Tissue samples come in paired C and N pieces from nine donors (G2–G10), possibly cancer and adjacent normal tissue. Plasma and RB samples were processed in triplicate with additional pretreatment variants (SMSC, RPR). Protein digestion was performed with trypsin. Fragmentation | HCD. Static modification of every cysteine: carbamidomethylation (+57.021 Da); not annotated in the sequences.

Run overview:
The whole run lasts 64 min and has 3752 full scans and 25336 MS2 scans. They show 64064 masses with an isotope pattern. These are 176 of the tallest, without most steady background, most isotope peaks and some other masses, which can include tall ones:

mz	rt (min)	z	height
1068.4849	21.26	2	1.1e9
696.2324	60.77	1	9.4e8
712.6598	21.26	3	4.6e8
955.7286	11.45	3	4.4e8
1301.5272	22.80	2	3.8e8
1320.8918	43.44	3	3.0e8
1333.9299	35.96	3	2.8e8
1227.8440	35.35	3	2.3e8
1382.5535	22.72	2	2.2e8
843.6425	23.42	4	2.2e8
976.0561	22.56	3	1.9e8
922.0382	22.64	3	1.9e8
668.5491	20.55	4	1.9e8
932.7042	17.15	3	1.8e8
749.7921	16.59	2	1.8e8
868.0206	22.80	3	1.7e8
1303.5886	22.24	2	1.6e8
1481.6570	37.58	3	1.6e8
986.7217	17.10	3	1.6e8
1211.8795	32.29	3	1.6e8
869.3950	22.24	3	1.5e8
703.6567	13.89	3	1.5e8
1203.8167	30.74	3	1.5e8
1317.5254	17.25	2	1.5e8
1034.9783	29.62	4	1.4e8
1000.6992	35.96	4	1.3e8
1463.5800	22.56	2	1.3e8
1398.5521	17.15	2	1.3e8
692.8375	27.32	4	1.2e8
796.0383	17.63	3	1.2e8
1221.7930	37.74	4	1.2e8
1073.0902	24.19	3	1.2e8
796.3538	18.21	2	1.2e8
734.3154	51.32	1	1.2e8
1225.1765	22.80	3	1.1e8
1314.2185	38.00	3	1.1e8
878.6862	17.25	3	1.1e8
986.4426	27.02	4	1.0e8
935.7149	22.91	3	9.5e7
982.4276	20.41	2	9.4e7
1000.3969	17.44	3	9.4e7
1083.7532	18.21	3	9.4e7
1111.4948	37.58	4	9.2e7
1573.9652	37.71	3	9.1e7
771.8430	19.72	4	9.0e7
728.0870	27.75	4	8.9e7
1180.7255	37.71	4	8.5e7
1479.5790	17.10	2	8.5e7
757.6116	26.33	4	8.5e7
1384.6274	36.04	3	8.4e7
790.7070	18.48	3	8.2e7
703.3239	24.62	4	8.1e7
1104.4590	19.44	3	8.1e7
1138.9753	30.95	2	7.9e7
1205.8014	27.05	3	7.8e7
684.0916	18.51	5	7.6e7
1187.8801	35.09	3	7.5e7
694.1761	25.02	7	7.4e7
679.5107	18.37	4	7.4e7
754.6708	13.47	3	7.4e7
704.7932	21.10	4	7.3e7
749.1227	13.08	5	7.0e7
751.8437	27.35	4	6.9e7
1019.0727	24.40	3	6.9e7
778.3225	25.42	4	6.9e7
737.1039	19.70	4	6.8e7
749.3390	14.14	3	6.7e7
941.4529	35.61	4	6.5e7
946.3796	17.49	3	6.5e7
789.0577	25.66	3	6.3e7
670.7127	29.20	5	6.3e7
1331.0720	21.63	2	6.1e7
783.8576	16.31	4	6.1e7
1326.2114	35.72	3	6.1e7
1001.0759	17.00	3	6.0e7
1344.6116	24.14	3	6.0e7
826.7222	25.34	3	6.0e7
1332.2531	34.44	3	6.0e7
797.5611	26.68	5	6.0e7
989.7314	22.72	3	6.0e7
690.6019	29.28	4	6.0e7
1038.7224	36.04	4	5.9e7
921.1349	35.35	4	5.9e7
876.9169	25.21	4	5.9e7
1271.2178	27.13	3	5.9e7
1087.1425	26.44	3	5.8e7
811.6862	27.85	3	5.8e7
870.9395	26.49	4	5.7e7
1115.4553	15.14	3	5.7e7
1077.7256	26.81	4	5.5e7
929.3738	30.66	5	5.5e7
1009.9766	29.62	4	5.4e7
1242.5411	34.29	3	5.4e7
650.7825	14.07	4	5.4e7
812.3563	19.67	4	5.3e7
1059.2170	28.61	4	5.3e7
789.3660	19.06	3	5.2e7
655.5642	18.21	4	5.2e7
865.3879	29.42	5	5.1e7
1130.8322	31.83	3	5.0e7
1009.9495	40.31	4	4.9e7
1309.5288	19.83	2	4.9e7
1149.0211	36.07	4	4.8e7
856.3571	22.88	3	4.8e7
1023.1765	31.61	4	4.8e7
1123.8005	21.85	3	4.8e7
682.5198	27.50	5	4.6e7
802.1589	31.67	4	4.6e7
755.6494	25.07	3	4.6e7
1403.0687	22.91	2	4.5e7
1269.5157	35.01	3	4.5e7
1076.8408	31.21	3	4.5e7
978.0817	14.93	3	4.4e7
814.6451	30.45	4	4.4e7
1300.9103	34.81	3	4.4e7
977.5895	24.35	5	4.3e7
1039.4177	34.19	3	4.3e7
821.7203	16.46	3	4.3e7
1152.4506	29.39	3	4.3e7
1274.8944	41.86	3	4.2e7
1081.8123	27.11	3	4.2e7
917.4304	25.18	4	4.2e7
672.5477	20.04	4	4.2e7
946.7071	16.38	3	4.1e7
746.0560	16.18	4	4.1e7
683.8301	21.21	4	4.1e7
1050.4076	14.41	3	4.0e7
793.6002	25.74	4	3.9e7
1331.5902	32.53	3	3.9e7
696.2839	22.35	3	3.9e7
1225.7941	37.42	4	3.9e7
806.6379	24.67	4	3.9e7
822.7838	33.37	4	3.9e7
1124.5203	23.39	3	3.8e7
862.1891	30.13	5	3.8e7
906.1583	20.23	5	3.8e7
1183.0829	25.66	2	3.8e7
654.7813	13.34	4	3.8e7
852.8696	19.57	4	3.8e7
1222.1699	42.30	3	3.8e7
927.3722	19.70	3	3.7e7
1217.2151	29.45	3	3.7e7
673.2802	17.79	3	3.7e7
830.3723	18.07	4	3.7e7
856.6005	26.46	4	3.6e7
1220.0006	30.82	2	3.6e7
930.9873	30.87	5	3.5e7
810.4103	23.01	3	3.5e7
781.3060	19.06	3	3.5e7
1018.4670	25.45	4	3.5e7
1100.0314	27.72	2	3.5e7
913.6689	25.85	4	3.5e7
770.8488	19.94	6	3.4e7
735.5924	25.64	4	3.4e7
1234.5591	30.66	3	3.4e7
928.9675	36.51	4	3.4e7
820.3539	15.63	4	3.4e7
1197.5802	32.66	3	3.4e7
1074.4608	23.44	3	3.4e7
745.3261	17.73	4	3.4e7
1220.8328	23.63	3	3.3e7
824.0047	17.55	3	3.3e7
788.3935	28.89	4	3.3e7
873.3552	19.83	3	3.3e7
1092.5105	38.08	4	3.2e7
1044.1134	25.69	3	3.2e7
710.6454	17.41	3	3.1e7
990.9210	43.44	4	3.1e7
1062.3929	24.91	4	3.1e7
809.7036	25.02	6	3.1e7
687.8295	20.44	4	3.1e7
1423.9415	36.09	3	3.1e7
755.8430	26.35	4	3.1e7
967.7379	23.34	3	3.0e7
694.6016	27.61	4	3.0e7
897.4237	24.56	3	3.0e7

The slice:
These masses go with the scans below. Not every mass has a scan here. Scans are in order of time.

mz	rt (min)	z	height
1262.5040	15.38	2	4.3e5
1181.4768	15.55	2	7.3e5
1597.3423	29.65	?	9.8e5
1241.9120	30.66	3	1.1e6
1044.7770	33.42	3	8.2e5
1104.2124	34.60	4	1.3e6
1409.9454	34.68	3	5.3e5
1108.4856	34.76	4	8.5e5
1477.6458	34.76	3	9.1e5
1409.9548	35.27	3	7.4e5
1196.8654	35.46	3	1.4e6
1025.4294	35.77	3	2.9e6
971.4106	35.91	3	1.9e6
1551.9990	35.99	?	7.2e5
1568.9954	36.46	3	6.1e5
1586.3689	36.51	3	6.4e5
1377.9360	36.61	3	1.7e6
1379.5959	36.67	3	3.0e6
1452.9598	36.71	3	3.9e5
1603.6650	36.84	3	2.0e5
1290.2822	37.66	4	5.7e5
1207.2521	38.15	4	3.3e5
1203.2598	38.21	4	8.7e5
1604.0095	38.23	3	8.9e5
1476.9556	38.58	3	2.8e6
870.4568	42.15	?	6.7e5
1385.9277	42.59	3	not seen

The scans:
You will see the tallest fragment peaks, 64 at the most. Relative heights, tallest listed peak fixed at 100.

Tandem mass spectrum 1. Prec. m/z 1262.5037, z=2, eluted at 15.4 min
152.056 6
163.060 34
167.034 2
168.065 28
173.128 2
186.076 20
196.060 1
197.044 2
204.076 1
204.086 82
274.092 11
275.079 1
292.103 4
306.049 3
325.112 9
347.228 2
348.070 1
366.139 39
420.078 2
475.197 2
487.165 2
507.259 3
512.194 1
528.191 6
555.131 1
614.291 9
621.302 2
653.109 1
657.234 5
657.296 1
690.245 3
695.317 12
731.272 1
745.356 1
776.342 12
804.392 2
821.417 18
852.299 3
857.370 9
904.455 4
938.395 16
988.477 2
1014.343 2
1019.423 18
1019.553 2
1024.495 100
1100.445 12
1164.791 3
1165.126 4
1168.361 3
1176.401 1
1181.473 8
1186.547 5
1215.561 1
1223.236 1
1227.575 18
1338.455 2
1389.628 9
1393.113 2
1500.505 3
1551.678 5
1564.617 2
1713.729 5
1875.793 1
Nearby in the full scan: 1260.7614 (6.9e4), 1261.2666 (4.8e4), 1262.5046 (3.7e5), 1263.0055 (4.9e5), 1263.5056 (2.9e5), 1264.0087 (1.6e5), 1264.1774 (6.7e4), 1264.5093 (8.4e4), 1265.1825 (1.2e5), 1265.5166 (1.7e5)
Interpretation: SLNCTVK, glycosylated (about 1703 Da of glycan, composition uncertain)
Estimated probability: 0.90
Could also be: none close
Assigned peaks:
152.056 6 unassigned
163.060 34 unassigned
167.034 2 unassigned
168.065 28 HexNAc-2H2O
173.128 2 a2
186.076 20 HexNAc-H2O
196.060 1 unassigned
197.044 2 unassigned
204.076 1 unassigned
204.086 82 HexNAc
274.092 11 unassigned
275.079 1 internal NC
292.103 4 unassigned
306.049 3 unassigned
325.112 9 unassigned
347.228 2 y3
348.070 1 unassigned
366.139 39 HexHexNAc
420.078 2 unassigned
475.197 2 b4
487.165 2 unassigned
507.259 3 y4
512.194 1 unassigned
528.191 6 Hex2HexNAc
555.131 1 unassigned
614.291 9 Y2++
621.302 2 y5
653.109 1 unassigned
657.234 5 unassigned
657.296 1 b6-H2O
690.245 3 unassigned
695.317 12 Y3++
731.272 1 unassigned
745.356 1 unassigned
776.342 12 Y4++
804.392 2 unassigned
821.417 18 Y0
852.299 3 unassigned
857.370 9 Y5++
904.455 4 unassigned
938.395 16 unassigned
988.477 2 unassigned
1014.343 2 unassigned
1019.423 18 unassigned
1019.553 2 unassigned
1024.495 100 Y1
1100.445 12 unassigned
1164.791 3 unassigned
1165.126 4 unassigned
1168.361 3 unassigned
1176.401 1 unassigned
1181.473 8 unassigned
1186.547 5 unassigned
1215.561 1 unassigned
1223.236 1 unassigned
1227.575 18 Y2
1338.455 2 unassigned
1389.628 9 Y3
1393.113 2 unassigned
1500.505 3 unassigned
1551.678 5 Y4
1564.617 2 unassigned
1713.729 5 Y5
1875.793 1 unassigned

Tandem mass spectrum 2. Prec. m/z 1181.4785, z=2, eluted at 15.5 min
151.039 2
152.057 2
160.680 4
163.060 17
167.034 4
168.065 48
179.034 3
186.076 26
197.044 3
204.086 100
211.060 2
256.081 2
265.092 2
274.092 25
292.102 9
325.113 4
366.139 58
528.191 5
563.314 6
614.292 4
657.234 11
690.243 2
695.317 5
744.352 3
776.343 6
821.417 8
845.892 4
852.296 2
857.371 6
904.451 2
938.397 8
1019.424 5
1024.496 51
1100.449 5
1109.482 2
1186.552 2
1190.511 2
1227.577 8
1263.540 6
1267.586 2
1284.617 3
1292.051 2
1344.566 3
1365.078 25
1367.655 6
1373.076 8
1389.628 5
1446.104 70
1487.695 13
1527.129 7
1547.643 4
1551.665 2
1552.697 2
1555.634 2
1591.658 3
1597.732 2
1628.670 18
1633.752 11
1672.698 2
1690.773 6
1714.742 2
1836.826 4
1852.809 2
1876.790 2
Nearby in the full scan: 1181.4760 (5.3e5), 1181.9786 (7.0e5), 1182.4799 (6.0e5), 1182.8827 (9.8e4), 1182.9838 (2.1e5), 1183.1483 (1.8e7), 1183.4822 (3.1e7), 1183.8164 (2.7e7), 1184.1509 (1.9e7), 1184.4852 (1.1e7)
Interpretation: unidentified

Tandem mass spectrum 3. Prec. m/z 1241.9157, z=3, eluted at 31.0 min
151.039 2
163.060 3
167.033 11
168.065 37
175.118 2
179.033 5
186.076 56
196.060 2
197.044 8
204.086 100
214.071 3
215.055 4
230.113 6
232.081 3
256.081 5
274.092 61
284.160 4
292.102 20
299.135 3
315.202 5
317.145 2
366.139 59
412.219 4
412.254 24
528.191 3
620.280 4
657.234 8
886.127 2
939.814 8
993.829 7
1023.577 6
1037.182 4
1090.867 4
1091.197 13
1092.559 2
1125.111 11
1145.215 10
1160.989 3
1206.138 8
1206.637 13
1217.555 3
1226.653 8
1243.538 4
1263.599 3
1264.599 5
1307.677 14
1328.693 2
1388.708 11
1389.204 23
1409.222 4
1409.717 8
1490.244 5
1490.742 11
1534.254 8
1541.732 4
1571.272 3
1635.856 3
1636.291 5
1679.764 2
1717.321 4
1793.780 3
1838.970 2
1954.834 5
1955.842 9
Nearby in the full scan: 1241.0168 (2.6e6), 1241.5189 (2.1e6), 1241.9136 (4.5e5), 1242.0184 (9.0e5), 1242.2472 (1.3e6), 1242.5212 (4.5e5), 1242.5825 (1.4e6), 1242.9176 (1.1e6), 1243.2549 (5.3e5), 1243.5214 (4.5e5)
Interpretation: no reliable match

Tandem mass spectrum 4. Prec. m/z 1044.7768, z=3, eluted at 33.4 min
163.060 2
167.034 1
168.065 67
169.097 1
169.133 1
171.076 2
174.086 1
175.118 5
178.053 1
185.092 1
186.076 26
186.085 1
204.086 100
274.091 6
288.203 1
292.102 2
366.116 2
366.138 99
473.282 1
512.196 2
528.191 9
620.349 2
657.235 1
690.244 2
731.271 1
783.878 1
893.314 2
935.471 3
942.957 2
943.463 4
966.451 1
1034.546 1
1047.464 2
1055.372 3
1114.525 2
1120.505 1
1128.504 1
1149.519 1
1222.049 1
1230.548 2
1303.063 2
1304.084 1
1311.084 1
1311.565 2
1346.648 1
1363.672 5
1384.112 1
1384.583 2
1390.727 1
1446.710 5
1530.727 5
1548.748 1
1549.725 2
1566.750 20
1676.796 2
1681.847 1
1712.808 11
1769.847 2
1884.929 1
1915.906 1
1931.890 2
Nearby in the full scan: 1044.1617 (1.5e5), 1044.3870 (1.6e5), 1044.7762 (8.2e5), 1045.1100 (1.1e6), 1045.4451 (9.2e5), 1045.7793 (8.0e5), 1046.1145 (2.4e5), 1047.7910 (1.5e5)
Interpretation: NNTVWEFANIR plus an N-glycan near 1769 Da; its composition is open
Estimated probability: 0.90
Could also be: none close
Assigned peaks:
163.060 2 unassigned
167.034 1 unassigned
168.065 67 HexNAc-2H2O
169.097 1 unassigned
169.133 1 unassigned
171.076 2 unassigned
174.086 1 unassigned
175.118 5 y1
178.053 1 unassigned
185.092 1 unassigned
186.076 26 HexNAc-H2O
186.085 1 internal AN
204.086 100 HexNAc
274.091 6 unassigned
288.203 1 y2
292.102 2 unassigned
366.116 2 unassigned
366.138 99 HexHexNAc
473.282 1 y4
512.196 2 HexHexNAcFuc
528.191 9 Hex2HexNAc
620.349 2 y5
657.235 1 unassigned
690.244 2 unassigned
731.271 1 unassigned
783.878 1 Y1++
893.314 2 unassigned
935.471 3 y7
942.957 2 unassigned
943.463 4 unassigned
966.451 1 Y3++
1034.546 1 y8
1047.464 2 Y4++
1055.372 3 unassigned
1114.525 2 unassigned
1120.505 1 unassigned
1128.504 1 Y5++
1149.519 1 unassigned
1222.049 1 unassigned
1230.548 2 unassigned
1303.063 2 unassigned
1304.084 1 unassigned
1311.084 1 unassigned
1311.565 2 unassigned
1346.648 1 unassigned
1363.672 5 Y0
1384.112 1 unassigned
1384.583 2 unassigned
1390.727 1 unassigned
1446.710 5 unassigned
1530.727 5 unassigned
1548.748 1 unassigned
1549.725 2 unassigned
1566.750 20 Y1
1676.796 2 unassigned
1681.847 1 unassigned
1712.808 11 Y1+Fuc
1769.847 2 unassigned
1884.929 1 unassigned
1915.906 1 unassigned
1931.890 2 Y3

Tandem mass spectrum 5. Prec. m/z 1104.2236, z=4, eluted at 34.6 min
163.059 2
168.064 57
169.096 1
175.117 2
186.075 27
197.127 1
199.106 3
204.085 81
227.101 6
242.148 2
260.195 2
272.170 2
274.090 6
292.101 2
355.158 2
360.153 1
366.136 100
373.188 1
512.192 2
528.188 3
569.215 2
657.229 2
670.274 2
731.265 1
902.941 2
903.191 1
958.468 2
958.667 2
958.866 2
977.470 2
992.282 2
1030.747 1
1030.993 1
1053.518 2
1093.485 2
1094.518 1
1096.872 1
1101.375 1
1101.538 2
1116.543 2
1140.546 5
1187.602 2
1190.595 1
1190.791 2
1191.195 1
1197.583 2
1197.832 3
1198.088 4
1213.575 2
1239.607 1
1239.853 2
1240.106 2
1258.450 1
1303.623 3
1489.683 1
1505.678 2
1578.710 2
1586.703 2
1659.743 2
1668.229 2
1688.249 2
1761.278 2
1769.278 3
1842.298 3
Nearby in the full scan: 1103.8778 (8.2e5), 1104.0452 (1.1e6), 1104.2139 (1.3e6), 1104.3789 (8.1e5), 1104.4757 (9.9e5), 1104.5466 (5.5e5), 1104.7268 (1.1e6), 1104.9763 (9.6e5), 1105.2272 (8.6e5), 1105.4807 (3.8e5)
Interpretation: IQMLSFAGEPLPQNSSMAR, glycosylated (about 2337 Da of glycan, composition uncertain)
Estimated probability: 0.90
Could also be: none close
Assigned peaks:
163.059 2 unassigned
168.064 57 HexNAc-2H2O
169.096 1 unassigned
175.117 2 y1
186.075 27 HexNAc-H2O
197.127 1 unassigned
199.106 3 internal EP-CO
204.085 81 HexNAc
227.101 6 internal EP
242.148 2 b2
260.195 2 unassigned
272.170 2 unassigned
274.090 6 unassigned
292.101 2 unassigned
355.158 2 internal AGEP
360.153 1 unassigned
366.136 100 HexHexNAc
373.188 1 b3
512.192 2 HexHexNAcFuc
528.188 3 Hex2HexNAc
569.215 2 unassigned
657.229 2 unassigned
670.274 2 unassigned
731.265 1 unassigned
902.941 2 unassigned
903.191 1 unassigned
958.468 2 unassigned
958.667 2 unassigned
958.866 2 unassigned
977.470 2 b9
992.282 2 unassigned
1030.747 1 unassigned
1030.993 1 unassigned
1053.518 2 unassigned
1093.485 2 unassigned
1094.518 1 unassigned
1096.872 1 unassigned
1101.375 1 unassigned
1101.538 2 unassigned
1116.543 2 unassigned
1140.546 5 Y1++
1187.602 2 b11
1190.595 1 unassigned
1190.791 2 unassigned
1191.195 1 unassigned
1197.583 2 unassigned
1197.832 3 unassigned
1198.088 4 unassigned
1213.575 2 Y1+Fuc++
1239.607 1 unassigned
1239.853 2 unassigned
1240.106 2 unassigned
1258.450 1 unassigned
1303.623 3 unassigned
1489.683 1 unassigned
1505.678 2 unassigned
1578.710 2 unassigned
1586.703 2 unassigned
1659.743 2 unassigned
1668.229 2 unassigned
1688.249 2 unassigned
1761.278 2 unassigned
1769.278 3 unassigned
1842.298 3 unassigned

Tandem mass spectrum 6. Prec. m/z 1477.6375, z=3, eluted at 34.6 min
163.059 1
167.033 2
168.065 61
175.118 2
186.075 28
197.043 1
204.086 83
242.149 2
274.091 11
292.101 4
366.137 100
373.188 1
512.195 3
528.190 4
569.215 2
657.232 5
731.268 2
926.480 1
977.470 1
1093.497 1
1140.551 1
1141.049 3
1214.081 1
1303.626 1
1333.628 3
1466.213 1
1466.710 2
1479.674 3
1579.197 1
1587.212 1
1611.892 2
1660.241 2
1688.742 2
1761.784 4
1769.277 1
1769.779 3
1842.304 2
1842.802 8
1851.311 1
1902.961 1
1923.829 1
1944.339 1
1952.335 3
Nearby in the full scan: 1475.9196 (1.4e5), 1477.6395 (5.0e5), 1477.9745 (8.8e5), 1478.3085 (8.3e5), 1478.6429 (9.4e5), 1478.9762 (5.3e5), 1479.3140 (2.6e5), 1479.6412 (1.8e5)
Interpretation: none found

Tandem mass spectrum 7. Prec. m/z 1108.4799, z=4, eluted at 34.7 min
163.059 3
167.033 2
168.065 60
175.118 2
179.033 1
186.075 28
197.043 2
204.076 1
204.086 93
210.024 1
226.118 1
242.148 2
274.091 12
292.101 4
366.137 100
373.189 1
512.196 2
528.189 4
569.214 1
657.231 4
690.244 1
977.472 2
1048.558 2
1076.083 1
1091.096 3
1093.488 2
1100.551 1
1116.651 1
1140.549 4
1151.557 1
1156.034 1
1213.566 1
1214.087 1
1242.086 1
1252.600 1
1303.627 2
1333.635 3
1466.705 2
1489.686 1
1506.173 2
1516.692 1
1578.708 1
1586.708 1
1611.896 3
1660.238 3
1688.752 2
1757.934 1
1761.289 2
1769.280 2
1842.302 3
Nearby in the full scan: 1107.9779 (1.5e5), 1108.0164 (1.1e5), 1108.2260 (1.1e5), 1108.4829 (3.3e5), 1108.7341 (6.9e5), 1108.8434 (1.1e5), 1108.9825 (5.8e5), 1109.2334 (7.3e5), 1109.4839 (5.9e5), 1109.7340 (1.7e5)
Interpretation: IQMLSFAGEPLPQNSSMAR, glycosylated (about 2353 Da of glycan, composition uncertain), taking the precursor as the M+1 isotope peak
Estimated probability: 0.90
Could also be: none close
Assigned peaks:
163.059 3 unassigned
167.033 2 unassigned
168.065 60 HexNAc-2H2O
175.118 2 y1
179.033 1 unassigned
186.075 28 HexNAc-H2O
197.043 2 unassigned
204.076 1 unassigned
204.086 93 HexNAc
210.024 1 unassigned
226.118 1 internal PQ
242.148 2 b2
274.091 12 unassigned
292.101 4 unassigned
366.137 100 HexHexNAc
373.189 1 b3
512.196 2 unassigned
528.189 4 Hex2HexNAc
569.214 1 unassigned
657.231 4 unassigned
690.244 1 unassigned
977.472 2 b9
1048.558 2 unassigned
1076.083 1 unassigned
1091.096 3 unassigned
1093.488 2 unassigned
1100.551 1 y10
1116.651 1 unassigned
1140.549 4 Y1++
1151.557 1 unassigned
1156.034 1 unassigned
1213.566 1 unassigned
1214.087 1 unassigned
1242.086 1 Y2++
1252.600 1 unassigned
1303.627 2 unassigned
1333.635 3 unassigned
1466.705 2 unassigned
1489.686 1 unassigned
1506.173 2 unassigned
1516.692 1 unassigned
1578.708 1 unassigned
1586.708 1 unassigned
1611.896 3 unassigned
1660.238 3 unassigned
1688.752 2 unassigned
1757.934 1 unassigned
1761.289 2 unassigned
1769.280 2 unassigned
1842.302 3 unassigned

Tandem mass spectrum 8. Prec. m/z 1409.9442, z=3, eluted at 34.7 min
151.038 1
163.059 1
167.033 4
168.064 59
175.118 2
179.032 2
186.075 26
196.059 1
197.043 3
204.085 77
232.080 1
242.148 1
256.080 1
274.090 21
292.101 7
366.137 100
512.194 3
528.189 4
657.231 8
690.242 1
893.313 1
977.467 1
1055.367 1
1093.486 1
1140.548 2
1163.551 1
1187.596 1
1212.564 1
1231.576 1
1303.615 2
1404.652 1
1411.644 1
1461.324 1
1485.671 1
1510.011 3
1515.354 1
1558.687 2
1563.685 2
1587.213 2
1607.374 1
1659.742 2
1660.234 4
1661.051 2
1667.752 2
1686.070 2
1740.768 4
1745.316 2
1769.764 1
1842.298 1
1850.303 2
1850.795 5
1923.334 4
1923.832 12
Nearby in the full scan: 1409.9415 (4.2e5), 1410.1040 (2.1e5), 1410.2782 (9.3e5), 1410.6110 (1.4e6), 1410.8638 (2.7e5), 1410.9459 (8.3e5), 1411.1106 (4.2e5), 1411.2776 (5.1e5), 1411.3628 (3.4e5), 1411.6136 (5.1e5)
Interpretation: no confident match

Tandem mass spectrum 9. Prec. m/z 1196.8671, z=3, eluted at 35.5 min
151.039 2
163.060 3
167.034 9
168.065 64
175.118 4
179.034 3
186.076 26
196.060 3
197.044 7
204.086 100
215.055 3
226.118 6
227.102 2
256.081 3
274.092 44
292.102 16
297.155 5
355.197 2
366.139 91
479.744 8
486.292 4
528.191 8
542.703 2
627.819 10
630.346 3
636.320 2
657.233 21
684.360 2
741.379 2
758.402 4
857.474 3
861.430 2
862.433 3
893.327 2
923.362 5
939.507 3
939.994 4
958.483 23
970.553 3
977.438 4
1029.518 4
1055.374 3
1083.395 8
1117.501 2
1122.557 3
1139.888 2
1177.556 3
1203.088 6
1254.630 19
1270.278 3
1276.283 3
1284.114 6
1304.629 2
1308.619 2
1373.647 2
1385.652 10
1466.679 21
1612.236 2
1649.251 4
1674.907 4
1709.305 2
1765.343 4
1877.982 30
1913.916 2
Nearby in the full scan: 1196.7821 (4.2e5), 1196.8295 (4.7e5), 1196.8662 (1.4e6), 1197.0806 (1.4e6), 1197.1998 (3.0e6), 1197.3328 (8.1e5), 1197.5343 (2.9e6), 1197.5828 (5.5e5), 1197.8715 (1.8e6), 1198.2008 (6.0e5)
Interpretation: TQN(+1913.68)FTLLVQGSPELK
Estimated probability: 0.90
Could also be: none close
Assigned peaks:
151.039 2 unassigned
163.060 3 unassigned
167.034 9 unassigned
168.065 64 HexNAc-2H2O
175.118 4 unassigned
179.034 3 unassigned
186.076 26 HexNAc-H2O
196.060 3 unassigned
197.044 7 unassigned
204.086 100 HexNAc
215.055 3 unassigned
226.118 6 unassigned
227.102 2 internal PE
256.081 3 unassigned
274.092 44 NeuAc-H2O
292.102 16 NeuAc
297.155 5 unassigned
355.197 2 unassigned
366.139 91 HexHexNAc
479.744 8 unassigned
486.292 4 y4
528.191 8 Hex2HexNAc
542.703 2 unassigned
627.819 10 unassigned
630.346 3 y6
636.320 2 unassigned
657.233 21 HexHexNAcNeuAc
684.360 2 unassigned
741.379 2 y7-NH3
758.402 4 y7
857.474 3 y8
861.430 2 unassigned
862.433 3 unassigned
893.327 2 unassigned
923.362 5 unassigned
939.507 3 Y1++
939.994 4 unassigned
958.483 23 unassigned
970.553 3 y9
977.438 4 unassigned
1029.518 4 unassigned
1055.374 3 unassigned
1083.395 8 unassigned
1117.501 2 unassigned
1122.557 3 unassigned
1139.888 2 unassigned
1177.556 3 unassigned
1203.088 6 Y4++
1254.630 19 unassigned
1270.278 3 unassigned
1276.283 3 unassigned
1284.114 6 Y5++
1304.629 2 unassigned
1308.619 2 unassigned
1373.647 2 unassigned
1385.652 10 unassigned
1466.679 21 unassigned
1612.236 2 unassigned
1649.251 4 unassigned
1674.907 4 Y0
1709.305 2 unassigned
1765.343 4 unassigned
1877.982 30 Y1
1913.916 2 unassigned

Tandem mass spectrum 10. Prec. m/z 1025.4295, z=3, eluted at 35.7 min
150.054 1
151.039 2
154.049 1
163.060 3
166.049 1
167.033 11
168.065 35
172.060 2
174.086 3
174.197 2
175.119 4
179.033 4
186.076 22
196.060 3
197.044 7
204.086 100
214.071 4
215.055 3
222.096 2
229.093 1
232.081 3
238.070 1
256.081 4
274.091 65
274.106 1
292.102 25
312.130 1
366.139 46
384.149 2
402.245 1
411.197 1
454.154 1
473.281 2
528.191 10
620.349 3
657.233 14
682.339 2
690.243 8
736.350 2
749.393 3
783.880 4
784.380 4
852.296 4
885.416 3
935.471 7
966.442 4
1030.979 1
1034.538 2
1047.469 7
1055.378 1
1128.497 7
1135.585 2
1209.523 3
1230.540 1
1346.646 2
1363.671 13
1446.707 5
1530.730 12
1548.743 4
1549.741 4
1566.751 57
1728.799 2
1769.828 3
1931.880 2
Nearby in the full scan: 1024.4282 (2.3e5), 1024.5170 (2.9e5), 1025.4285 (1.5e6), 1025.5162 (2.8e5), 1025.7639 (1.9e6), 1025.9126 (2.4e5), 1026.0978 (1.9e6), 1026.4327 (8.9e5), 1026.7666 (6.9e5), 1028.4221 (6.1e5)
Interpretation: N(+1710.60)NTVWEFANIR
Estimated probability: 0.90
Could also be: none close
Assigned peaks:
150.054 1 unassigned
151.039 2 unassigned
154.049 1 unassigned
163.060 3 unassigned
166.049 1 unassigned
167.033 11 unassigned
168.065 35 HexNAc-2H2O
172.060 2 unassigned
174.086 3 unassigned
174.197 2 unassigned
175.119 4 y1
179.033 4 unassigned
186.076 22 HexNAc-H2O
196.060 3 unassigned
197.044 7 unassigned
204.086 100 HexNAc
214.071 4 unassigned
215.055 3 unassigned
222.096 2 unassigned
229.093 1 b2
232.081 3 unassigned
238.070 1 unassigned
256.081 4 unassigned
274.091 65 NeuAc-H2O
274.106 1 unassigned
292.102 25 NeuAc
312.130 1 b3-H2O
366.139 46 HexHexNAc
384.149 2 unassigned
402.245 1 y3
411.197 1 b4-H2O
454.154 1 unassigned
473.281 2 y4
528.191 10 Hex2HexNAc
620.349 3 y5
657.233 14 HexHexNAcNeuAc
682.339 2 Y0++
690.243 8 unassigned
736.350 2 unassigned
749.393 3 y6
783.880 4 Y1++
784.380 4 Y1++ isotope
852.296 4 unassigned
885.416 3 Y2++
935.471 7 y7
966.442 4 Y3++
1030.979 1 unassigned
1034.538 2 y8
1047.469 7 Y4++
1055.378 1 unassigned
1128.497 7 Y5++
1135.585 2 y9
1209.523 3 unassigned
1230.540 1 unassigned
1346.646 2 unassigned
1363.671 13 Y0
1446.707 5 unassigned
1530.730 12 unassigned
1548.743 4 unassigned
1549.741 4 unassigned
1566.751 57 Y1
1728.799 2 unassigned
1769.828 3 Y2
1931.880 2 Y3

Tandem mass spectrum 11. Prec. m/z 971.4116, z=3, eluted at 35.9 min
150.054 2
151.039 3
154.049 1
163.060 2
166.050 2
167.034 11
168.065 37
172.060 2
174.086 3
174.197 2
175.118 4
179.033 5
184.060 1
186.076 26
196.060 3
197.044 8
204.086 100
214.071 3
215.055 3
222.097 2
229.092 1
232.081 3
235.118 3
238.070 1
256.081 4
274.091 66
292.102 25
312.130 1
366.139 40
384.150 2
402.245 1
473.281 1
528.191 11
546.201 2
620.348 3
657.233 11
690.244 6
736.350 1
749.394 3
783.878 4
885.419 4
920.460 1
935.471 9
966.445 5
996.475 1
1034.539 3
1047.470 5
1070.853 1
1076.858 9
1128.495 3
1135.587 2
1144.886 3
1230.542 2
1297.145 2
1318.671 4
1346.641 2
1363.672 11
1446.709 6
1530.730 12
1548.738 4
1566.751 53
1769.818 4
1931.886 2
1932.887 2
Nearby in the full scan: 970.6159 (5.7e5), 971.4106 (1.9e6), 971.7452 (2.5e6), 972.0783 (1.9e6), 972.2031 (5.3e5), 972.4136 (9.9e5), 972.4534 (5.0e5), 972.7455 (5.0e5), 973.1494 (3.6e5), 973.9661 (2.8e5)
Interpretation: N(+1548.54)NTVWEFANIR
Estimated probability: 0.90
Could also be: none close
Assigned peaks:
150.054 2 unassigned
151.039 3 unassigned
154.049 1 unassigned
163.060 2 unassigned
166.050 2 unassigned
167.034 11 unassigned
168.065 37 HexNAc-2H2O
172.060 2 unassigned
174.086 3 unassigned
174.197 2 unassigned
175.118 4 y1
179.033 5 unassigned
184.060 1 unassigned
186.076 26 HexNAc-H2O
196.060 3 unassigned
197.044 8 unassigned
204.086 100 HexNAc
214.071 3 unassigned
215.055 3 unassigned
222.097 2 unassigned
229.092 1 b2
232.081 3 unassigned
235.118 3 unassigned
238.070 1 unassigned
256.081 4 unassigned
274.091 66 NeuAc-H2O
292.102 25 NeuAc
312.130 1 b3-H2O
366.139 40 HexHexNAc
384.150 2 unassigned
402.245 1 y3
473.281 1 y4
528.191 11 Hex2HexNAc
546.201 2 unassigned
620.348 3 y5
657.233 11 HexHexNAcNeuAc
690.244 6 unassigned
736.350 1 unassigned
749.394 3 y6
783.878 4 Y1++
885.419 4 Y2++
920.460 1 unassigned
935.471 9 y7
966.445 5 Y3++
996.475 1 unassigned
1034.539 3 y8
1047.470 5 Y4++
1070.853 1 unassigned
1076.858 9 unassigned
1128.495 3 Y5++
1135.587 2 y9
1144.886 3 unassigned
1230.542 2 unassigned
1297.145 2 unassigned
1318.671 4 unassigned
1346.641 2 unassigned
1363.672 11 Y0
1446.709 6 unassigned
1530.730 12 unassigned
1548.738 4 unassigned
1566.751 53 Y1
1769.818 4 Y2
1931.886 2 Y3
1932.887 2 Y3 isotope

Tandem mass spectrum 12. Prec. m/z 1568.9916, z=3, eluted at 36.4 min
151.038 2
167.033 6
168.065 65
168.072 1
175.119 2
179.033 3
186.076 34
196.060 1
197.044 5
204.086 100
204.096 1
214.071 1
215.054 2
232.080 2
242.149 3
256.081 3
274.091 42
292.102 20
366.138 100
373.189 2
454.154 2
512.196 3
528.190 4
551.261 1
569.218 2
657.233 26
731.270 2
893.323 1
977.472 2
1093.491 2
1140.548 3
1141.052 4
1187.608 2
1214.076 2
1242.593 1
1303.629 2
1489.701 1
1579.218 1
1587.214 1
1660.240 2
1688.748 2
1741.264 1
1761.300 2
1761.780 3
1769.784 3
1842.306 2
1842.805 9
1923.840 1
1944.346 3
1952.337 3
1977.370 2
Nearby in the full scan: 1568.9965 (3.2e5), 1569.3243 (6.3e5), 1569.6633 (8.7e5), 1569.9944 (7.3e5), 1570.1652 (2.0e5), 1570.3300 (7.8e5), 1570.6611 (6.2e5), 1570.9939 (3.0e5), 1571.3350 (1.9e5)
Interpretation: none found

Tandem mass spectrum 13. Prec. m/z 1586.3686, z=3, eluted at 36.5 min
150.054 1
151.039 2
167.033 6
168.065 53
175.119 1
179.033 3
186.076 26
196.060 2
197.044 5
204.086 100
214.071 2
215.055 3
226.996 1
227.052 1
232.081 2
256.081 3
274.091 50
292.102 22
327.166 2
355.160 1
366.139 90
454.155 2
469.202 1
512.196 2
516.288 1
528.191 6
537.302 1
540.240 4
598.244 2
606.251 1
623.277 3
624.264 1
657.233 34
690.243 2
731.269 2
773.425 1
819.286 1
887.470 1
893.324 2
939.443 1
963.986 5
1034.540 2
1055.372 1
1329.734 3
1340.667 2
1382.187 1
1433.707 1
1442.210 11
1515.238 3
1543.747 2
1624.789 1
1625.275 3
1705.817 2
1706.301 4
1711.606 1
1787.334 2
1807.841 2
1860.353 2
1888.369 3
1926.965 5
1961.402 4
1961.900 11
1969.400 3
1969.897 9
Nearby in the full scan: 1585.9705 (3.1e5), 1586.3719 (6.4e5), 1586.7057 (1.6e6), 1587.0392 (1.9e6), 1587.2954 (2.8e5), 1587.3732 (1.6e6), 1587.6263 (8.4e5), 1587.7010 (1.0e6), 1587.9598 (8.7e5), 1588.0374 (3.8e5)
Interpretation: no confident match

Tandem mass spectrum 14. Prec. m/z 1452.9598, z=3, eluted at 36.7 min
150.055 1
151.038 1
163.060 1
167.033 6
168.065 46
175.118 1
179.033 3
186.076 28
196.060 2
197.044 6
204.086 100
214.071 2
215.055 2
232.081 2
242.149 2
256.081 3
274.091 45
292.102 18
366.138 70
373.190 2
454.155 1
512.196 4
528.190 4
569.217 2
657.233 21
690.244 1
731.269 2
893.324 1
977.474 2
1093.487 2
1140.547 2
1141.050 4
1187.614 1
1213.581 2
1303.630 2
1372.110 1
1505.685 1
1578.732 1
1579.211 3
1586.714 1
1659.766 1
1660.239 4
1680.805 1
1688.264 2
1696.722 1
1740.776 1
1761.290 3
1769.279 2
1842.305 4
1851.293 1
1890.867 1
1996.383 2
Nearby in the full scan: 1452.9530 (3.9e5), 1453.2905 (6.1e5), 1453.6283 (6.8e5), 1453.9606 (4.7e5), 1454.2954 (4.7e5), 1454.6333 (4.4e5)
Interpretation: IQMLSFAGEPLPQNSSMAR, glycosylated (about 2280 Da of glycan, composition uncertain)
Estimated probability: 0.90
Could also be: none close
Assigned peaks:
150.055 1 unassigned
151.038 1 unassigned
163.060 1 unassigned
167.033 6 unassigned
168.065 46 HexNAc-2H2O
175.118 1 y1
179.033 3 unassigned
186.076 28 HexNAc-H2O
196.060 2 unassigned
197.044 6 unassigned
204.086 100 HexNAc
214.071 2 unassigned
215.055 2 unassigned
232.081 2 unassigned
242.149 2 b2
256.081 3 unassigned
274.091 45 unassigned
292.102 18 unassigned
366.138 70 HexHexNAc
373.190 2 b3
454.155 1 unassigned
512.196 4 HexHexNAcFuc
528.190 4 Hex2HexNAc
569.217 2 unassigned
657.233 21 unassigned
690.244 1 unassigned
731.269 2 unassigned
893.324 1 unassigned
977.474 2 b9
1093.487 2 unassigned
1140.547 2 Y1++
1141.050 4 Y1++ isotope
1187.614 1 b11
1213.581 2 Y1+Fuc++
1303.630 2 unassigned
1372.110 1 unassigned
1505.685 1 unassigned
1578.732 1 unassigned
1579.211 3 unassigned
1586.714 1 unassigned
1659.766 1 unassigned
1660.239 4 unassigned
1680.805 1 unassigned
1688.264 2 unassigned
1696.722 1 unassigned
1740.776 1 unassigned
1761.290 3 unassigned
1769.279 2 unassigned
1842.305 4 unassigned
1851.293 1 unassigned
1890.867 1 unassigned
1996.383 2 unassigned

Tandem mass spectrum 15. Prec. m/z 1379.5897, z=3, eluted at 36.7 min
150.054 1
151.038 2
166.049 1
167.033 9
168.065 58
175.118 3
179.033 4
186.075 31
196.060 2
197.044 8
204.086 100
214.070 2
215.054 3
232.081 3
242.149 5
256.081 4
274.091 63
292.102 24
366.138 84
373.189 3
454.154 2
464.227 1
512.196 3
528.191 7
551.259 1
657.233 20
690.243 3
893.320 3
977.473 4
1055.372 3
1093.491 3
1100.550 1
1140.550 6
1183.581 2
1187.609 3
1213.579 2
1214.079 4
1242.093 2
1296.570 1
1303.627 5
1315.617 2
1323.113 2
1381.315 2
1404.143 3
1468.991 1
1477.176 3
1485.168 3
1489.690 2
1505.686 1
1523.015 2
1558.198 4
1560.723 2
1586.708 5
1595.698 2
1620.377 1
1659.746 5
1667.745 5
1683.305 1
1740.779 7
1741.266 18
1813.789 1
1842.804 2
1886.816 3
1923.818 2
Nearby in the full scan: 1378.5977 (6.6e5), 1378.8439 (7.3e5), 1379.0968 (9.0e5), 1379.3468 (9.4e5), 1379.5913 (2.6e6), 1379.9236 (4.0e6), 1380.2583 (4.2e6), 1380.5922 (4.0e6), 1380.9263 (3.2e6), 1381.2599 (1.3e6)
Interpretation: IQMLSFAGEPLPQN(+2059.73)SSMAR
Estimated probability: 0.90
Could also be: none close
Assigned peaks:
150.054 1 unassigned
151.038 2 unassigned
166.049 1 unassigned
167.033 9 unassigned
168.065 58 HexNAc-2H2O
175.118 3 y1
179.033 4 unassigned
186.075 31 HexNAc-H2O
196.060 2 unassigned
197.044 8 unassigned
204.086 100 HexNAc
214.070 2 unassigned
215.054 3 unassigned
232.081 3 unassigned
242.149 5 b2
256.081 4 unassigned
274.091 63 NeuAc-H2O
292.102 24 NeuAc
366.138 84 HexHexNAc
373.189 3 b3
454.154 2 unassigned
464.227 1 y4
512.196 3 HexHexNAcFuc
528.191 7 Hex2HexNAc
551.259 1 y5
657.233 20 HexHexNAcNeuAc
690.243 3 unassigned
893.320 3 unassigned
977.473 4 b9
1055.372 3 unassigned
1093.491 3 unassigned
1100.550 1 y10
1140.550 6 Y1++
1183.581 2 unassigned
1187.609 3 b11
1213.579 2 Y1+Fuc++
1214.079 4 Y1+Fuc++ isotope
1242.093 2 Y2++
1296.570 1 unassigned
1303.627 5 unassigned
1315.617 2 unassigned
1323.113 2 Y3++
1381.315 2 unassigned
1404.143 3 Y4++
1468.991 1 unassigned
1477.176 3 unassigned
1485.168 3 Y5++
1489.690 2 unassigned
1505.686 1 unassigned
1523.015 2 unassigned
1558.198 4 unassigned
1560.723 2 unassigned
1586.708 5 unassigned
1595.698 2 unassigned
1620.377 1 unassigned
1659.746 5 unassigned
1667.745 5 unassigned
1683.305 1 unassigned
1740.779 7 unassigned
1741.266 18 unassigned
1813.789 1 unassigned
1842.804 2 unassigned
1886.816 3 unassigned
1923.818 2 unassigned

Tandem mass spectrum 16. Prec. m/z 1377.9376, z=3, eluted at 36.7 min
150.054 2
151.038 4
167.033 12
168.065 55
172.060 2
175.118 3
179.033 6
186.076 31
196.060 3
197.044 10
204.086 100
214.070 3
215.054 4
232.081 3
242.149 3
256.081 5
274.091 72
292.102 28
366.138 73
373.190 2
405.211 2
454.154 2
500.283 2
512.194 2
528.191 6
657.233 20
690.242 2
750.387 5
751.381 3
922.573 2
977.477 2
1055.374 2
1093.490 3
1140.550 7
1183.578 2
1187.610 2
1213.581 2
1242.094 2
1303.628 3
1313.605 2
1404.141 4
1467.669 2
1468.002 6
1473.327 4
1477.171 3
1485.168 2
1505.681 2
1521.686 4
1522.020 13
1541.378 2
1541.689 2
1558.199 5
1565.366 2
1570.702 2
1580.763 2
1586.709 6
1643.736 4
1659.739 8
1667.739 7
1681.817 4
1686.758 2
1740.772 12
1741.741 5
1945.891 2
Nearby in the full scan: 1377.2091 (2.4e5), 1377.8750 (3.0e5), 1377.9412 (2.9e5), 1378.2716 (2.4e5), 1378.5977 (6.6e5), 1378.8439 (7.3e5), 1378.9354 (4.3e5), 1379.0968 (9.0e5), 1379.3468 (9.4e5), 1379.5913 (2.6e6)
Interpretation: IQMLSFAGEPLPQNSSMAR, glycosylated (about 2054 Da of glycan, composition uncertain), taking the precursor as the M+1 isotope peak
Estimated probability: 0.90
Could also be: none close
Assigned peaks:
150.054 2 unassigned
151.038 4 unassigned
167.033 12 unassigned
168.065 55 HexNAc-2H2O
172.060 2 unassigned
175.118 3 y1
179.033 6 unassigned
186.076 31 HexNAc-H2O
196.060 3 unassigned
197.044 10 unassigned
204.086 100 HexNAc
214.070 3 unassigned
215.054 4 unassigned
232.081 3 unassigned
242.149 3 b2
256.081 5 unassigned
274.091 72 unassigned
292.102 28 unassigned
366.138 73 HexHexNAc
373.190 2 b3
405.211 2 unassigned
454.154 2 unassigned
500.283 2 unassigned
512.194 2 HexHexNAcFuc
528.191 6 Hex2HexNAc
657.233 20 unassigned
690.242 2 unassigned
750.387 5 unassigned
751.381 3 unassigned
922.573 2 unassigned
977.477 2 b9
1055.374 2 unassigned
1093.490 3 unassigned
1140.550 7 Y1++
1183.578 2 unassigned
1187.610 2 b11
1213.581 2 Y1+Fuc++
1242.094 2 Y2++
1303.628 3 unassigned
1313.605 2 unassigned
1404.141 4 Y4++
1467.669 2 unassigned
1468.002 6 unassigned
1473.327 4 unassigned
1477.171 3 unassigned
1485.168 2 Y5++
1505.681 2 unassigned
1521.686 4 unassigned
1522.020 13 unassigned
1541.378 2 unassigned
1541.689 2 unassigned
1558.199 5 unassigned
1565.366 2 unassigned
1570.702 2 unassigned
1580.763 2 unassigned
1586.709 6 unassigned
1643.736 4 unassigned
1659.739 8 unassigned
1667.739 7 unassigned
1681.817 4 unassigned
1686.758 2 unassigned
1740.772 12 unassigned
1741.741 5 unassigned
1945.891 2 unassigned

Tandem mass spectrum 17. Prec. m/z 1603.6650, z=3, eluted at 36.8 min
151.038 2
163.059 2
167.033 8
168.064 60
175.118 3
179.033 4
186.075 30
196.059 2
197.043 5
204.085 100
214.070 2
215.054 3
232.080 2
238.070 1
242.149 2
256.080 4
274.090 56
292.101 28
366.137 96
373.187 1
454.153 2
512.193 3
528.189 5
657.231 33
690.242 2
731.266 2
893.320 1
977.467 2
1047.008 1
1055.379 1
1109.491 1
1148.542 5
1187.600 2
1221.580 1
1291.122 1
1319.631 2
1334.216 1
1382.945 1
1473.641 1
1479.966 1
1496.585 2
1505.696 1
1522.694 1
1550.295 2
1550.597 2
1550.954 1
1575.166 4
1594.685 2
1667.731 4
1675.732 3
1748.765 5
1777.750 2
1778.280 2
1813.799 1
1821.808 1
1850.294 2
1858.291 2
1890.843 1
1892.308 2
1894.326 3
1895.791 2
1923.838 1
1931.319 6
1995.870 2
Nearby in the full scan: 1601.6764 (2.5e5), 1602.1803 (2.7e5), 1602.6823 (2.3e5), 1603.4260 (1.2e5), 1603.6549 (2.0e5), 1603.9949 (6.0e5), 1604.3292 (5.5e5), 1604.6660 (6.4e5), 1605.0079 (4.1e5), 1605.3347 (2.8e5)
Interpretation: IQMLSFAGEPLPQN(+2715.96)SSM(+15.99)AR
Estimated probability: 0.90
Could also be: none close
Assigned peaks:
151.038 2 unassigned
163.059 2 unassigned
167.033 8 unassigned
168.064 60 HexNAc-2H2O
175.118 3 y1
179.033 4 unassigned
186.075 30 HexNAc-H2O
196.059 2 unassigned
197.043 5 unassigned
204.085 100 HexNAc
214.070 2 unassigned
215.054 3 unassigned
232.080 2 unassigned
238.070 1 unassigned
242.149 2 b2
256.080 4 unassigned
274.090 56 NeuAc-H2O
292.101 28 NeuAc
366.137 96 HexHexNAc
373.187 1 b3
454.153 2 unassigned
512.193 3 HexHexNAcFuc
528.189 5 Hex2HexNAc
657.231 33 HexHexNAcNeuAc
690.242 2 unassigned
731.266 2 unassigned
893.320 1 unassigned
977.467 2 b9
1047.008 1 Y0++
1055.379 1 unassigned
1109.491 1 unassigned
1148.542 5 Y1++
1187.600 2 b11
1221.580 1 Y1+Fuc++
1291.122 1 unassigned
1319.631 2 unassigned
1334.216 1 unassigned
1382.945 1 unassigned
1473.641 1 unassigned
1479.966 1 unassigned
1496.585 2 unassigned
1505.696 1 unassigned
1522.694 1 unassigned
1550.295 2 unassigned
1550.597 2 unassigned
1550.954 1 unassigned
1575.166 4 unassigned
1594.685 2 unassigned
1667.731 4 unassigned
1675.732 3 unassigned
1748.765 5 unassigned
1777.750 2 unassigned
1778.280 2 unassigned
1813.799 1 unassigned
1821.808 1 unassigned
1850.294 2 unassigned
1858.291 2 unassigned
1890.843 1 unassigned
1892.308 2 unassigned
1894.326 3 unassigned
1895.791 2 unassigned
1923.838 1 unassigned
1931.319 6 unassigned
1995.870 2 unassigned

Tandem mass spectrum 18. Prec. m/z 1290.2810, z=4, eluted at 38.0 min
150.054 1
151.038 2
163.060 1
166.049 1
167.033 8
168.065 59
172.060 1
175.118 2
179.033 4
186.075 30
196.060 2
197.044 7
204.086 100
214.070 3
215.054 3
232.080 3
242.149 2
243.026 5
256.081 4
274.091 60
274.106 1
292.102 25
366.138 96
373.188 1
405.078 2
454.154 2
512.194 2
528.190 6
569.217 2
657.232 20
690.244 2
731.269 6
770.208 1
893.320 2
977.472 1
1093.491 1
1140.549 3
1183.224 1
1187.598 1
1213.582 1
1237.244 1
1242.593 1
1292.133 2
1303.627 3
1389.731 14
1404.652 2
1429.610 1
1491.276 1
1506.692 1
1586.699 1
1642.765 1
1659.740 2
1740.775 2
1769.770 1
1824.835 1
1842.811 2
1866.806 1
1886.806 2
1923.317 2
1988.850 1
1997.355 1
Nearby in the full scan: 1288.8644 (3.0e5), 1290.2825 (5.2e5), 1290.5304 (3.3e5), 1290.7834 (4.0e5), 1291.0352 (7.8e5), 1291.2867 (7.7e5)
Interpretation: IQMLSFAGEPLPQN(+3081.09)SSMAR
Estimated probability: 0.90
Could also be: none close
Assigned peaks:
150.054 1 unassigned
151.038 2 unassigned
163.060 1 unassigned
166.049 1 unassigned
167.033 8 unassigned
168.065 59 HexNAc-2H2O
172.060 1 unassigned
175.118 2 y1
179.033 4 unassigned
186.075 30 HexNAc-H2O
196.060 2 unassigned
197.044 7 unassigned
204.086 100 HexNAc
214.070 3 unassigned
215.054 3 unassigned
232.080 3 unassigned
242.149 2 b2
243.026 5 unassigned
256.081 4 unassigned
274.091 60 NeuAc-H2O
274.106 1 unassigned
292.102 25 NeuAc
366.138 96 HexHexNAc
373.188 1 b3
405.078 2 unassigned
454.154 2 unassigned
512.194 2 HexHexNAcFuc
528.190 6 Hex2HexNAc
569.217 2 unassigned
657.232 20 HexHexNAcNeuAc
690.244 2 unassigned
731.269 6 unassigned
770.208 1 unassigned
893.320 2 unassigned
977.472 1 b9
1093.491 1 unassigned
1140.549 3 Y1++
1183.224 1 unassigned
1187.598 1 b11
1213.582 1 Y1+Fuc++
1237.244 1 unassigned
1242.593 1 unassigned
1292.133 2 unassigned
1303.627 3 unassigned
1389.731 14 unassigned
1404.652 2 unassigned
1429.610 1 unassigned
1491.276 1 unassigned
1506.692 1 unassigned
1586.699 1 unassigned
1642.765 1 unassigned
1659.740 2 unassigned
1740.775 2 unassigned
1769.770 1 unassigned
1824.835 1 unassigned
1842.811 2 unassigned
1866.806 1 unassigned
1886.806 2 unassigned
1923.317 2 unassigned
1988.850 1 unassigned
1997.355 1 unassigned

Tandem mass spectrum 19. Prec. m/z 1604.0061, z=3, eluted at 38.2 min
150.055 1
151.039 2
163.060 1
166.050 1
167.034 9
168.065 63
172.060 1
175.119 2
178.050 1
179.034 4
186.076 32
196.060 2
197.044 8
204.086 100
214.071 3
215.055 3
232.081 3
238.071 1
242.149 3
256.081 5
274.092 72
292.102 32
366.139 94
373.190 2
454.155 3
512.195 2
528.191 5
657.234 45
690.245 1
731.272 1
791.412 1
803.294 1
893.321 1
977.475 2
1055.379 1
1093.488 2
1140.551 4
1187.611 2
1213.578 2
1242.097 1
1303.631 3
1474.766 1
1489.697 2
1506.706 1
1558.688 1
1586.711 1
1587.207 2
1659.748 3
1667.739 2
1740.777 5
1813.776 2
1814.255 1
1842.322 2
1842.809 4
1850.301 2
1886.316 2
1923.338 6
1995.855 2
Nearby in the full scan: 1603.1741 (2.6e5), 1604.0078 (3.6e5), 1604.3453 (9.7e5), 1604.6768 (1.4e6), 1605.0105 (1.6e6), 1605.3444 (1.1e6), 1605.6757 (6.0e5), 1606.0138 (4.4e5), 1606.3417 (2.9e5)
Interpretation: IQMLSFAGEPLPQNSSMAR, glycosylated (about 2733 Da of glycan, composition uncertain)
Estimated probability: 0.90
Could also be: none close
Assigned peaks:
150.055 1 unassigned
151.039 2 unassigned
163.060 1 unassigned
166.050 1 unassigned
167.034 9 unassigned
168.065 63 HexNAc-2H2O
172.060 1 unassigned
175.119 2 y1
178.050 1 unassigned
179.034 4 unassigned
186.076 32 HexNAc-H2O
196.060 2 unassigned
197.044 8 unassigned
204.086 100 HexNAc
214.071 3 unassigned
215.055 3 unassigned
232.081 3 unassigned
238.071 1 unassigned
242.149 3 b2
256.081 5 unassigned
274.092 72 NeuAc-H2O
292.102 32 NeuAc
366.139 94 HexHexNAc
373.190 2 b3
454.155 3 unassigned
512.195 2 HexHexNAcFuc
528.191 5 Hex2HexNAc
657.234 45 HexHexNAcNeuAc
690.245 1 unassigned
731.272 1 unassigned
791.412 1 b7
803.294 1 unassigned
893.321 1 unassigned
977.475 2 b9
1055.379 1 unassigned
1093.488 2 unassigned
1140.551 4 Y1++
1187.611 2 b11
1213.578 2 Y1+Fuc++
1242.097 1 Y2++
1303.631 3 unassigned
1474.766 1 unassigned
1489.697 2 unassigned
1506.706 1 unassigned
1558.688 1 unassigned
1586.711 1 unassigned
1587.207 2 unassigned
1659.748 3 unassigned
1667.739 2 unassigned
1740.777 5 unassigned
1813.776 2 unassigned
1814.255 1 unassigned
1842.322 2 unassigned
1842.809 4 unassigned
1850.301 2 unassigned
1886.316 2 unassigned
1923.338 6 unassigned
1995.855 2 unassigned

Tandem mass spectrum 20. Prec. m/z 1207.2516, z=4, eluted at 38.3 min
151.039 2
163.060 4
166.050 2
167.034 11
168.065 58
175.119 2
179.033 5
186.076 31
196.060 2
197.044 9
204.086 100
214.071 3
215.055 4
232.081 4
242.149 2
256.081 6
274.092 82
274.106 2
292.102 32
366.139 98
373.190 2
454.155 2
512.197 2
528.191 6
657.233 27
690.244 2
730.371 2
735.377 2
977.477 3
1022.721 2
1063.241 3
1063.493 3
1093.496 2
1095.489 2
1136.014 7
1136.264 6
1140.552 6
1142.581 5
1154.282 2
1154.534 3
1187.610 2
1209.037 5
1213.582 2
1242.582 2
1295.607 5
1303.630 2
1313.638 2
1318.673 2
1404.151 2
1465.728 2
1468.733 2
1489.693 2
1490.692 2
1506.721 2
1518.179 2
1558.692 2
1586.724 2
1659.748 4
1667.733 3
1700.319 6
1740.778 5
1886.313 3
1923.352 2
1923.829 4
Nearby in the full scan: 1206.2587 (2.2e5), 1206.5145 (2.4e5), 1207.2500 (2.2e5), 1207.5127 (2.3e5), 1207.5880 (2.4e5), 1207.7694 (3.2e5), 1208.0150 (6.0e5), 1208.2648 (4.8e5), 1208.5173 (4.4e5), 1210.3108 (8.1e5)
Interpretation: IQMLSFAGEPLPQN(+2748.97)SSMAR
Estimated probability: 0.90
Could also be: none close
Assigned peaks:
151.039 2 unassigned
163.060 4 unassigned
166.050 2 unassigned
167.034 11 unassigned
168.065 58 HexNAc-2H2O
175.119 2 y1
179.033 5 unassigned
186.076 31 HexNAc-H2O
196.060 2 unassigned
197.044 9 unassigned
204.086 100 HexNAc
214.071 3 unassigned
215.055 4 unassigned
232.081 4 unassigned
242.149 2 b2
256.081 6 unassigned
274.092 82 NeuAc-H2O
274.106 2 unassigned
292.102 32 NeuAc
366.139 98 HexHexNAc
373.190 2 b3
454.155 2 unassigned
512.197 2 HexHexNAcFuc
528.191 6 Hex2HexNAc
657.233 27 HexHexNAcNeuAc
690.244 2 unassigned
730.371 2 unassigned
735.377 2 unassigned
977.477 3 b9
1022.721 2 unassigned
1063.241 3 unassigned
1063.493 3 unassigned
1093.496 2 unassigned
1095.489 2 unassigned
1136.014 7 unassigned
1136.264 6 unassigned
1140.552 6 Y1++
1142.581 5 unassigned
1154.282 2 unassigned
1154.534 3 unassigned
1187.610 2 b11
1209.037 5 unassigned
1213.582 2 Y1+Fuc++
1242.582 2 unassigned
1295.607 5 unassigned
1303.630 2 unassigned
1313.638 2 unassigned
1318.673 2 unassigned
1404.151 2 Y4++
1465.728 2 unassigned
1468.733 2 unassigned
1489.693 2 unassigned
1490.692 2 unassigned
1506.721 2 unassigned
1518.179 2 unassigned
1558.692 2 unassigned
1586.724 2 unassigned
1659.748 4 unassigned
1667.733 3 unassigned
1700.319 6 unassigned
1740.778 5 unassigned
1886.313 3 unassigned
1923.352 2 unassigned
1923.829 4 unassigned

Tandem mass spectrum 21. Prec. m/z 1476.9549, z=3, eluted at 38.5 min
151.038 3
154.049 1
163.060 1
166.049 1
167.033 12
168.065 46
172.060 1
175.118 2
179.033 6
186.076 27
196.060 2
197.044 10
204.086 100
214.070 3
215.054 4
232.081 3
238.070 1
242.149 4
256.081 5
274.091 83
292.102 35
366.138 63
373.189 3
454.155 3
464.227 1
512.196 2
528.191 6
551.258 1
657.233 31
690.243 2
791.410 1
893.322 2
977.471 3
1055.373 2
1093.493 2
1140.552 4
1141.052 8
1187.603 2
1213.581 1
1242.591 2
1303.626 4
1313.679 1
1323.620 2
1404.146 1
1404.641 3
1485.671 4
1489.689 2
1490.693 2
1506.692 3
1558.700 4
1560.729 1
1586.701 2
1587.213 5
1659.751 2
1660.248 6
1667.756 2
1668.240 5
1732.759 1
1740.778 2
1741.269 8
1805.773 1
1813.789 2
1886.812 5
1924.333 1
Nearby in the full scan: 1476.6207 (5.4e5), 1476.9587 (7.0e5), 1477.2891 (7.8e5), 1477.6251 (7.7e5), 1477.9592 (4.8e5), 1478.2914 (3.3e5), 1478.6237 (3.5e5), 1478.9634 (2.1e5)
Interpretation: IQMLSFAGEPLPQN(+2350.83)SSMAR at M+1
Estimated probability: 0.90
Could also be: none close
Assigned peaks:
151.038 3 unassigned
154.049 1 unassigned
163.060 1 unassigned
166.049 1 unassigned
167.033 12 unassigned
168.065 46 HexNAc-2H2O
172.060 1 unassigned
175.118 2 y1
179.033 6 unassigned
186.076 27 HexNAc-H2O
196.060 2 unassigned
197.044 10 unassigned
204.086 100 HexNAc
214.070 3 unassigned
215.054 4 unassigned
232.081 3 unassigned
238.070 1 unassigned
242.149 4 b2
256.081 5 unassigned
274.091 83 NeuAc-H2O
292.102 35 NeuAc
366.138 63 HexHexNAc
373.189 3 b3
454.155 3 unassigned
464.227 1 y4
512.196 2 HexHexNAcFuc
528.191 6 Hex2HexNAc
551.258 1 y5
657.233 31 HexHexNAcNeuAc
690.243 2 unassigned
791.410 1 b7
893.322 2 unassigned
977.471 3 b9
1055.373 2 unassigned
1093.493 2 unassigned
1140.552 4 Y1++
1141.052 8 Y1++ isotope
1187.603 2 b11
1213.581 1 Y1+Fuc++
1242.591 2 unassigned
1303.626 4 unassigned
1313.679 1 unassigned
1323.620 2 unassigned
1404.146 1 Y4++
1404.641 3 Y4++ isotope
1485.671 4 unassigned
1489.689 2 unassigned
1490.693 2 unassigned
1506.692 3 unassigned
1558.700 4 unassigned
1560.729 1 unassigned
1586.701 2 unassigned
1587.213 5 unassigned
1659.751 2 unassigned
1660.248 6 unassigned
1667.756 2 unassigned
1668.240 5 unassigned
1732.759 1 unassigned
1740.778 2 unassigned
1741.269 8 unassigned
1805.773 1 unassigned
1813.789 2 unassigned
1886.812 5 unassigned
1924.333 1 unassigned

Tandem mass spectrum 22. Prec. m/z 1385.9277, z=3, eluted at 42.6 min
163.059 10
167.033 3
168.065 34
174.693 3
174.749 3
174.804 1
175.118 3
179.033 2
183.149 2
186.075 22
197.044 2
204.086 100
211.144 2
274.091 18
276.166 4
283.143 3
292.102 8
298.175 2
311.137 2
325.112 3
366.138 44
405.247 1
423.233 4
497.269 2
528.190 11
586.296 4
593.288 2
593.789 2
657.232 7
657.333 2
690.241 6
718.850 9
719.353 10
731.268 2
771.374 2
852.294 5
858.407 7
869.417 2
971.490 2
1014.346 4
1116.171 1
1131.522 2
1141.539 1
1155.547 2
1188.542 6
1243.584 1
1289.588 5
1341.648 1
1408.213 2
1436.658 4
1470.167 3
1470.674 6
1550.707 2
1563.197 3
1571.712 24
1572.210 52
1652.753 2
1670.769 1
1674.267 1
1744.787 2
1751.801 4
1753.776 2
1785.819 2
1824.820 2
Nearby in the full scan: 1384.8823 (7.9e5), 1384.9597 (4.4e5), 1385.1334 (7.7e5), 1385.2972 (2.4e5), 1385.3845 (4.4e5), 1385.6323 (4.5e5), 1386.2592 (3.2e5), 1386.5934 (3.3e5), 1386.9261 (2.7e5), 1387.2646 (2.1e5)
Interpretation: FYFGGSPISAQYANFTGCISNAYFTR with an N-glycan of about 1216 Da, composition not settled
Estimated probability: 0.90
Could also be: none close
Assigned peaks:
163.059 10 unassigned
167.033 3 unassigned
168.065 34 HexNAc-2H2O
174.693 3 unassigned
174.749 3 unassigned
174.804 1 unassigned
175.118 3 y1
179.033 2 unassigned
183.149 2 internal PI-CO
186.075 22 HexNAc-H2O
197.044 2 unassigned
204.086 100 HexNAc
211.144 2 internal PI
274.091 18 unassigned
276.166 4 y2
283.143 3 a2
292.102 8 unassigned
298.175 2 internal SPI
311.137 2 b2
325.112 3 unassigned
366.138 44 HexHexNAc
405.247 1 unassigned
423.233 4 y3
497.269 2 internal PISAQ
528.190 11 Hex2HexNAc
586.296 4 y4
593.288 2 unassigned
593.789 2 unassigned
657.232 7 unassigned
657.333 2 y5
690.241 6 unassigned
718.850 9 unassigned
719.353 10 unassigned
731.268 2 unassigned
771.374 2 y6
852.294 5 unassigned
858.407 7 y7
869.417 2 b8
971.490 2 y8
1014.346 4 unassigned
1116.171 1 unassigned
1131.522 2 y9
1141.539 1 unassigned
1155.547 2 b11
1188.542 6 y10
1243.584 1 unassigned
1289.588 5 y11
1341.648 1 unassigned
1408.213 2 unassigned
1436.658 4 y12
1470.167 3 Y0++
1470.674 6 Y0++ isotope
1550.707 2 y13
1563.197 3 unassigned
1571.712 24 Y1++
1572.210 52 Y1++ isotope
1652.753 2 unassigned
1670.769 1 unassigned
1674.267 1 unassigned
1744.787 2 unassigned
1751.801 4 b16
1753.776 2 unassigned
1785.819 2 unassigned
1824.820 2 unassigned

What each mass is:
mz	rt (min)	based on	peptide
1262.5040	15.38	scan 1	SLNCTVK plus an N-glycan near 1703 Da; its composition is open
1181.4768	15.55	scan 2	no label
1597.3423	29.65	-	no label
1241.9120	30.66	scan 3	no label
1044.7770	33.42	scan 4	NNTVWEFANIR carrying about 1769 Da of N-glycan of unsettled composition
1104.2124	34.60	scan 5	IQMLSFAGEPLPQNSSMAR, glycosylated (about 2337 Da of glycan, composition uncertain)
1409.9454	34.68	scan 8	no label
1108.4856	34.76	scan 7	IQMLSFAGEPLPQNSSMAR plus an N-glycan near 2353 Da; its composition is open, taking the precursor as the M+1 isotope peak
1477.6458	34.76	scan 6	no label
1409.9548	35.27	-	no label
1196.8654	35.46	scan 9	TQN(+1913.68)FTLLVQGSPELK
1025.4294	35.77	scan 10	N(+1710.60)NTVWEFANIR
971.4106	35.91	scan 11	N(+1548.54)NTVWEFANIR
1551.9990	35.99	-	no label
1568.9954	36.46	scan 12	no label
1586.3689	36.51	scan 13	no label
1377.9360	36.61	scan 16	IQMLSFAGEPLPQNSSMAR carrying about 2054 Da of N-glycan of unsettled composition, taking the precursor as the M+1 isotope peak
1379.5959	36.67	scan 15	IQMLSFAGEPLPQN(+2059.73)SSMAR
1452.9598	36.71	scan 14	IQMLSFAGEPLPQNSSMAR, glycosylated (about 2280 Da of glycan, composition uncertain)
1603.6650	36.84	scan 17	IQMLSFAGEPLPQN(+2715.96)SSM(+15.99)AR
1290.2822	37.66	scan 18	IQMLSFAGEPLPQN(+3081.09)SSMAR
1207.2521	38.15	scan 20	IQMLSFAGEPLPQN(+2748.97)SSMAR
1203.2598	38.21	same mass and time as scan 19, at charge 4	IQMLSFAGEPLPQNSSMAR, glycosylated (about 2733 Da of glycan, composition uncertain)
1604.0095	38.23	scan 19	IQMLSFAGEPLPQNSSMAR plus an N-glycan near 2733 Da; its composition is open
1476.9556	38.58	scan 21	IQMLSFAGEPLPQN(+2350.83)SSMAR at M+1
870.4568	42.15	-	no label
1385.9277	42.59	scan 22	FYFGGSPISAQYANFTGCISNAYFTR carrying about 1216 Da of N-glycan of unsettled composition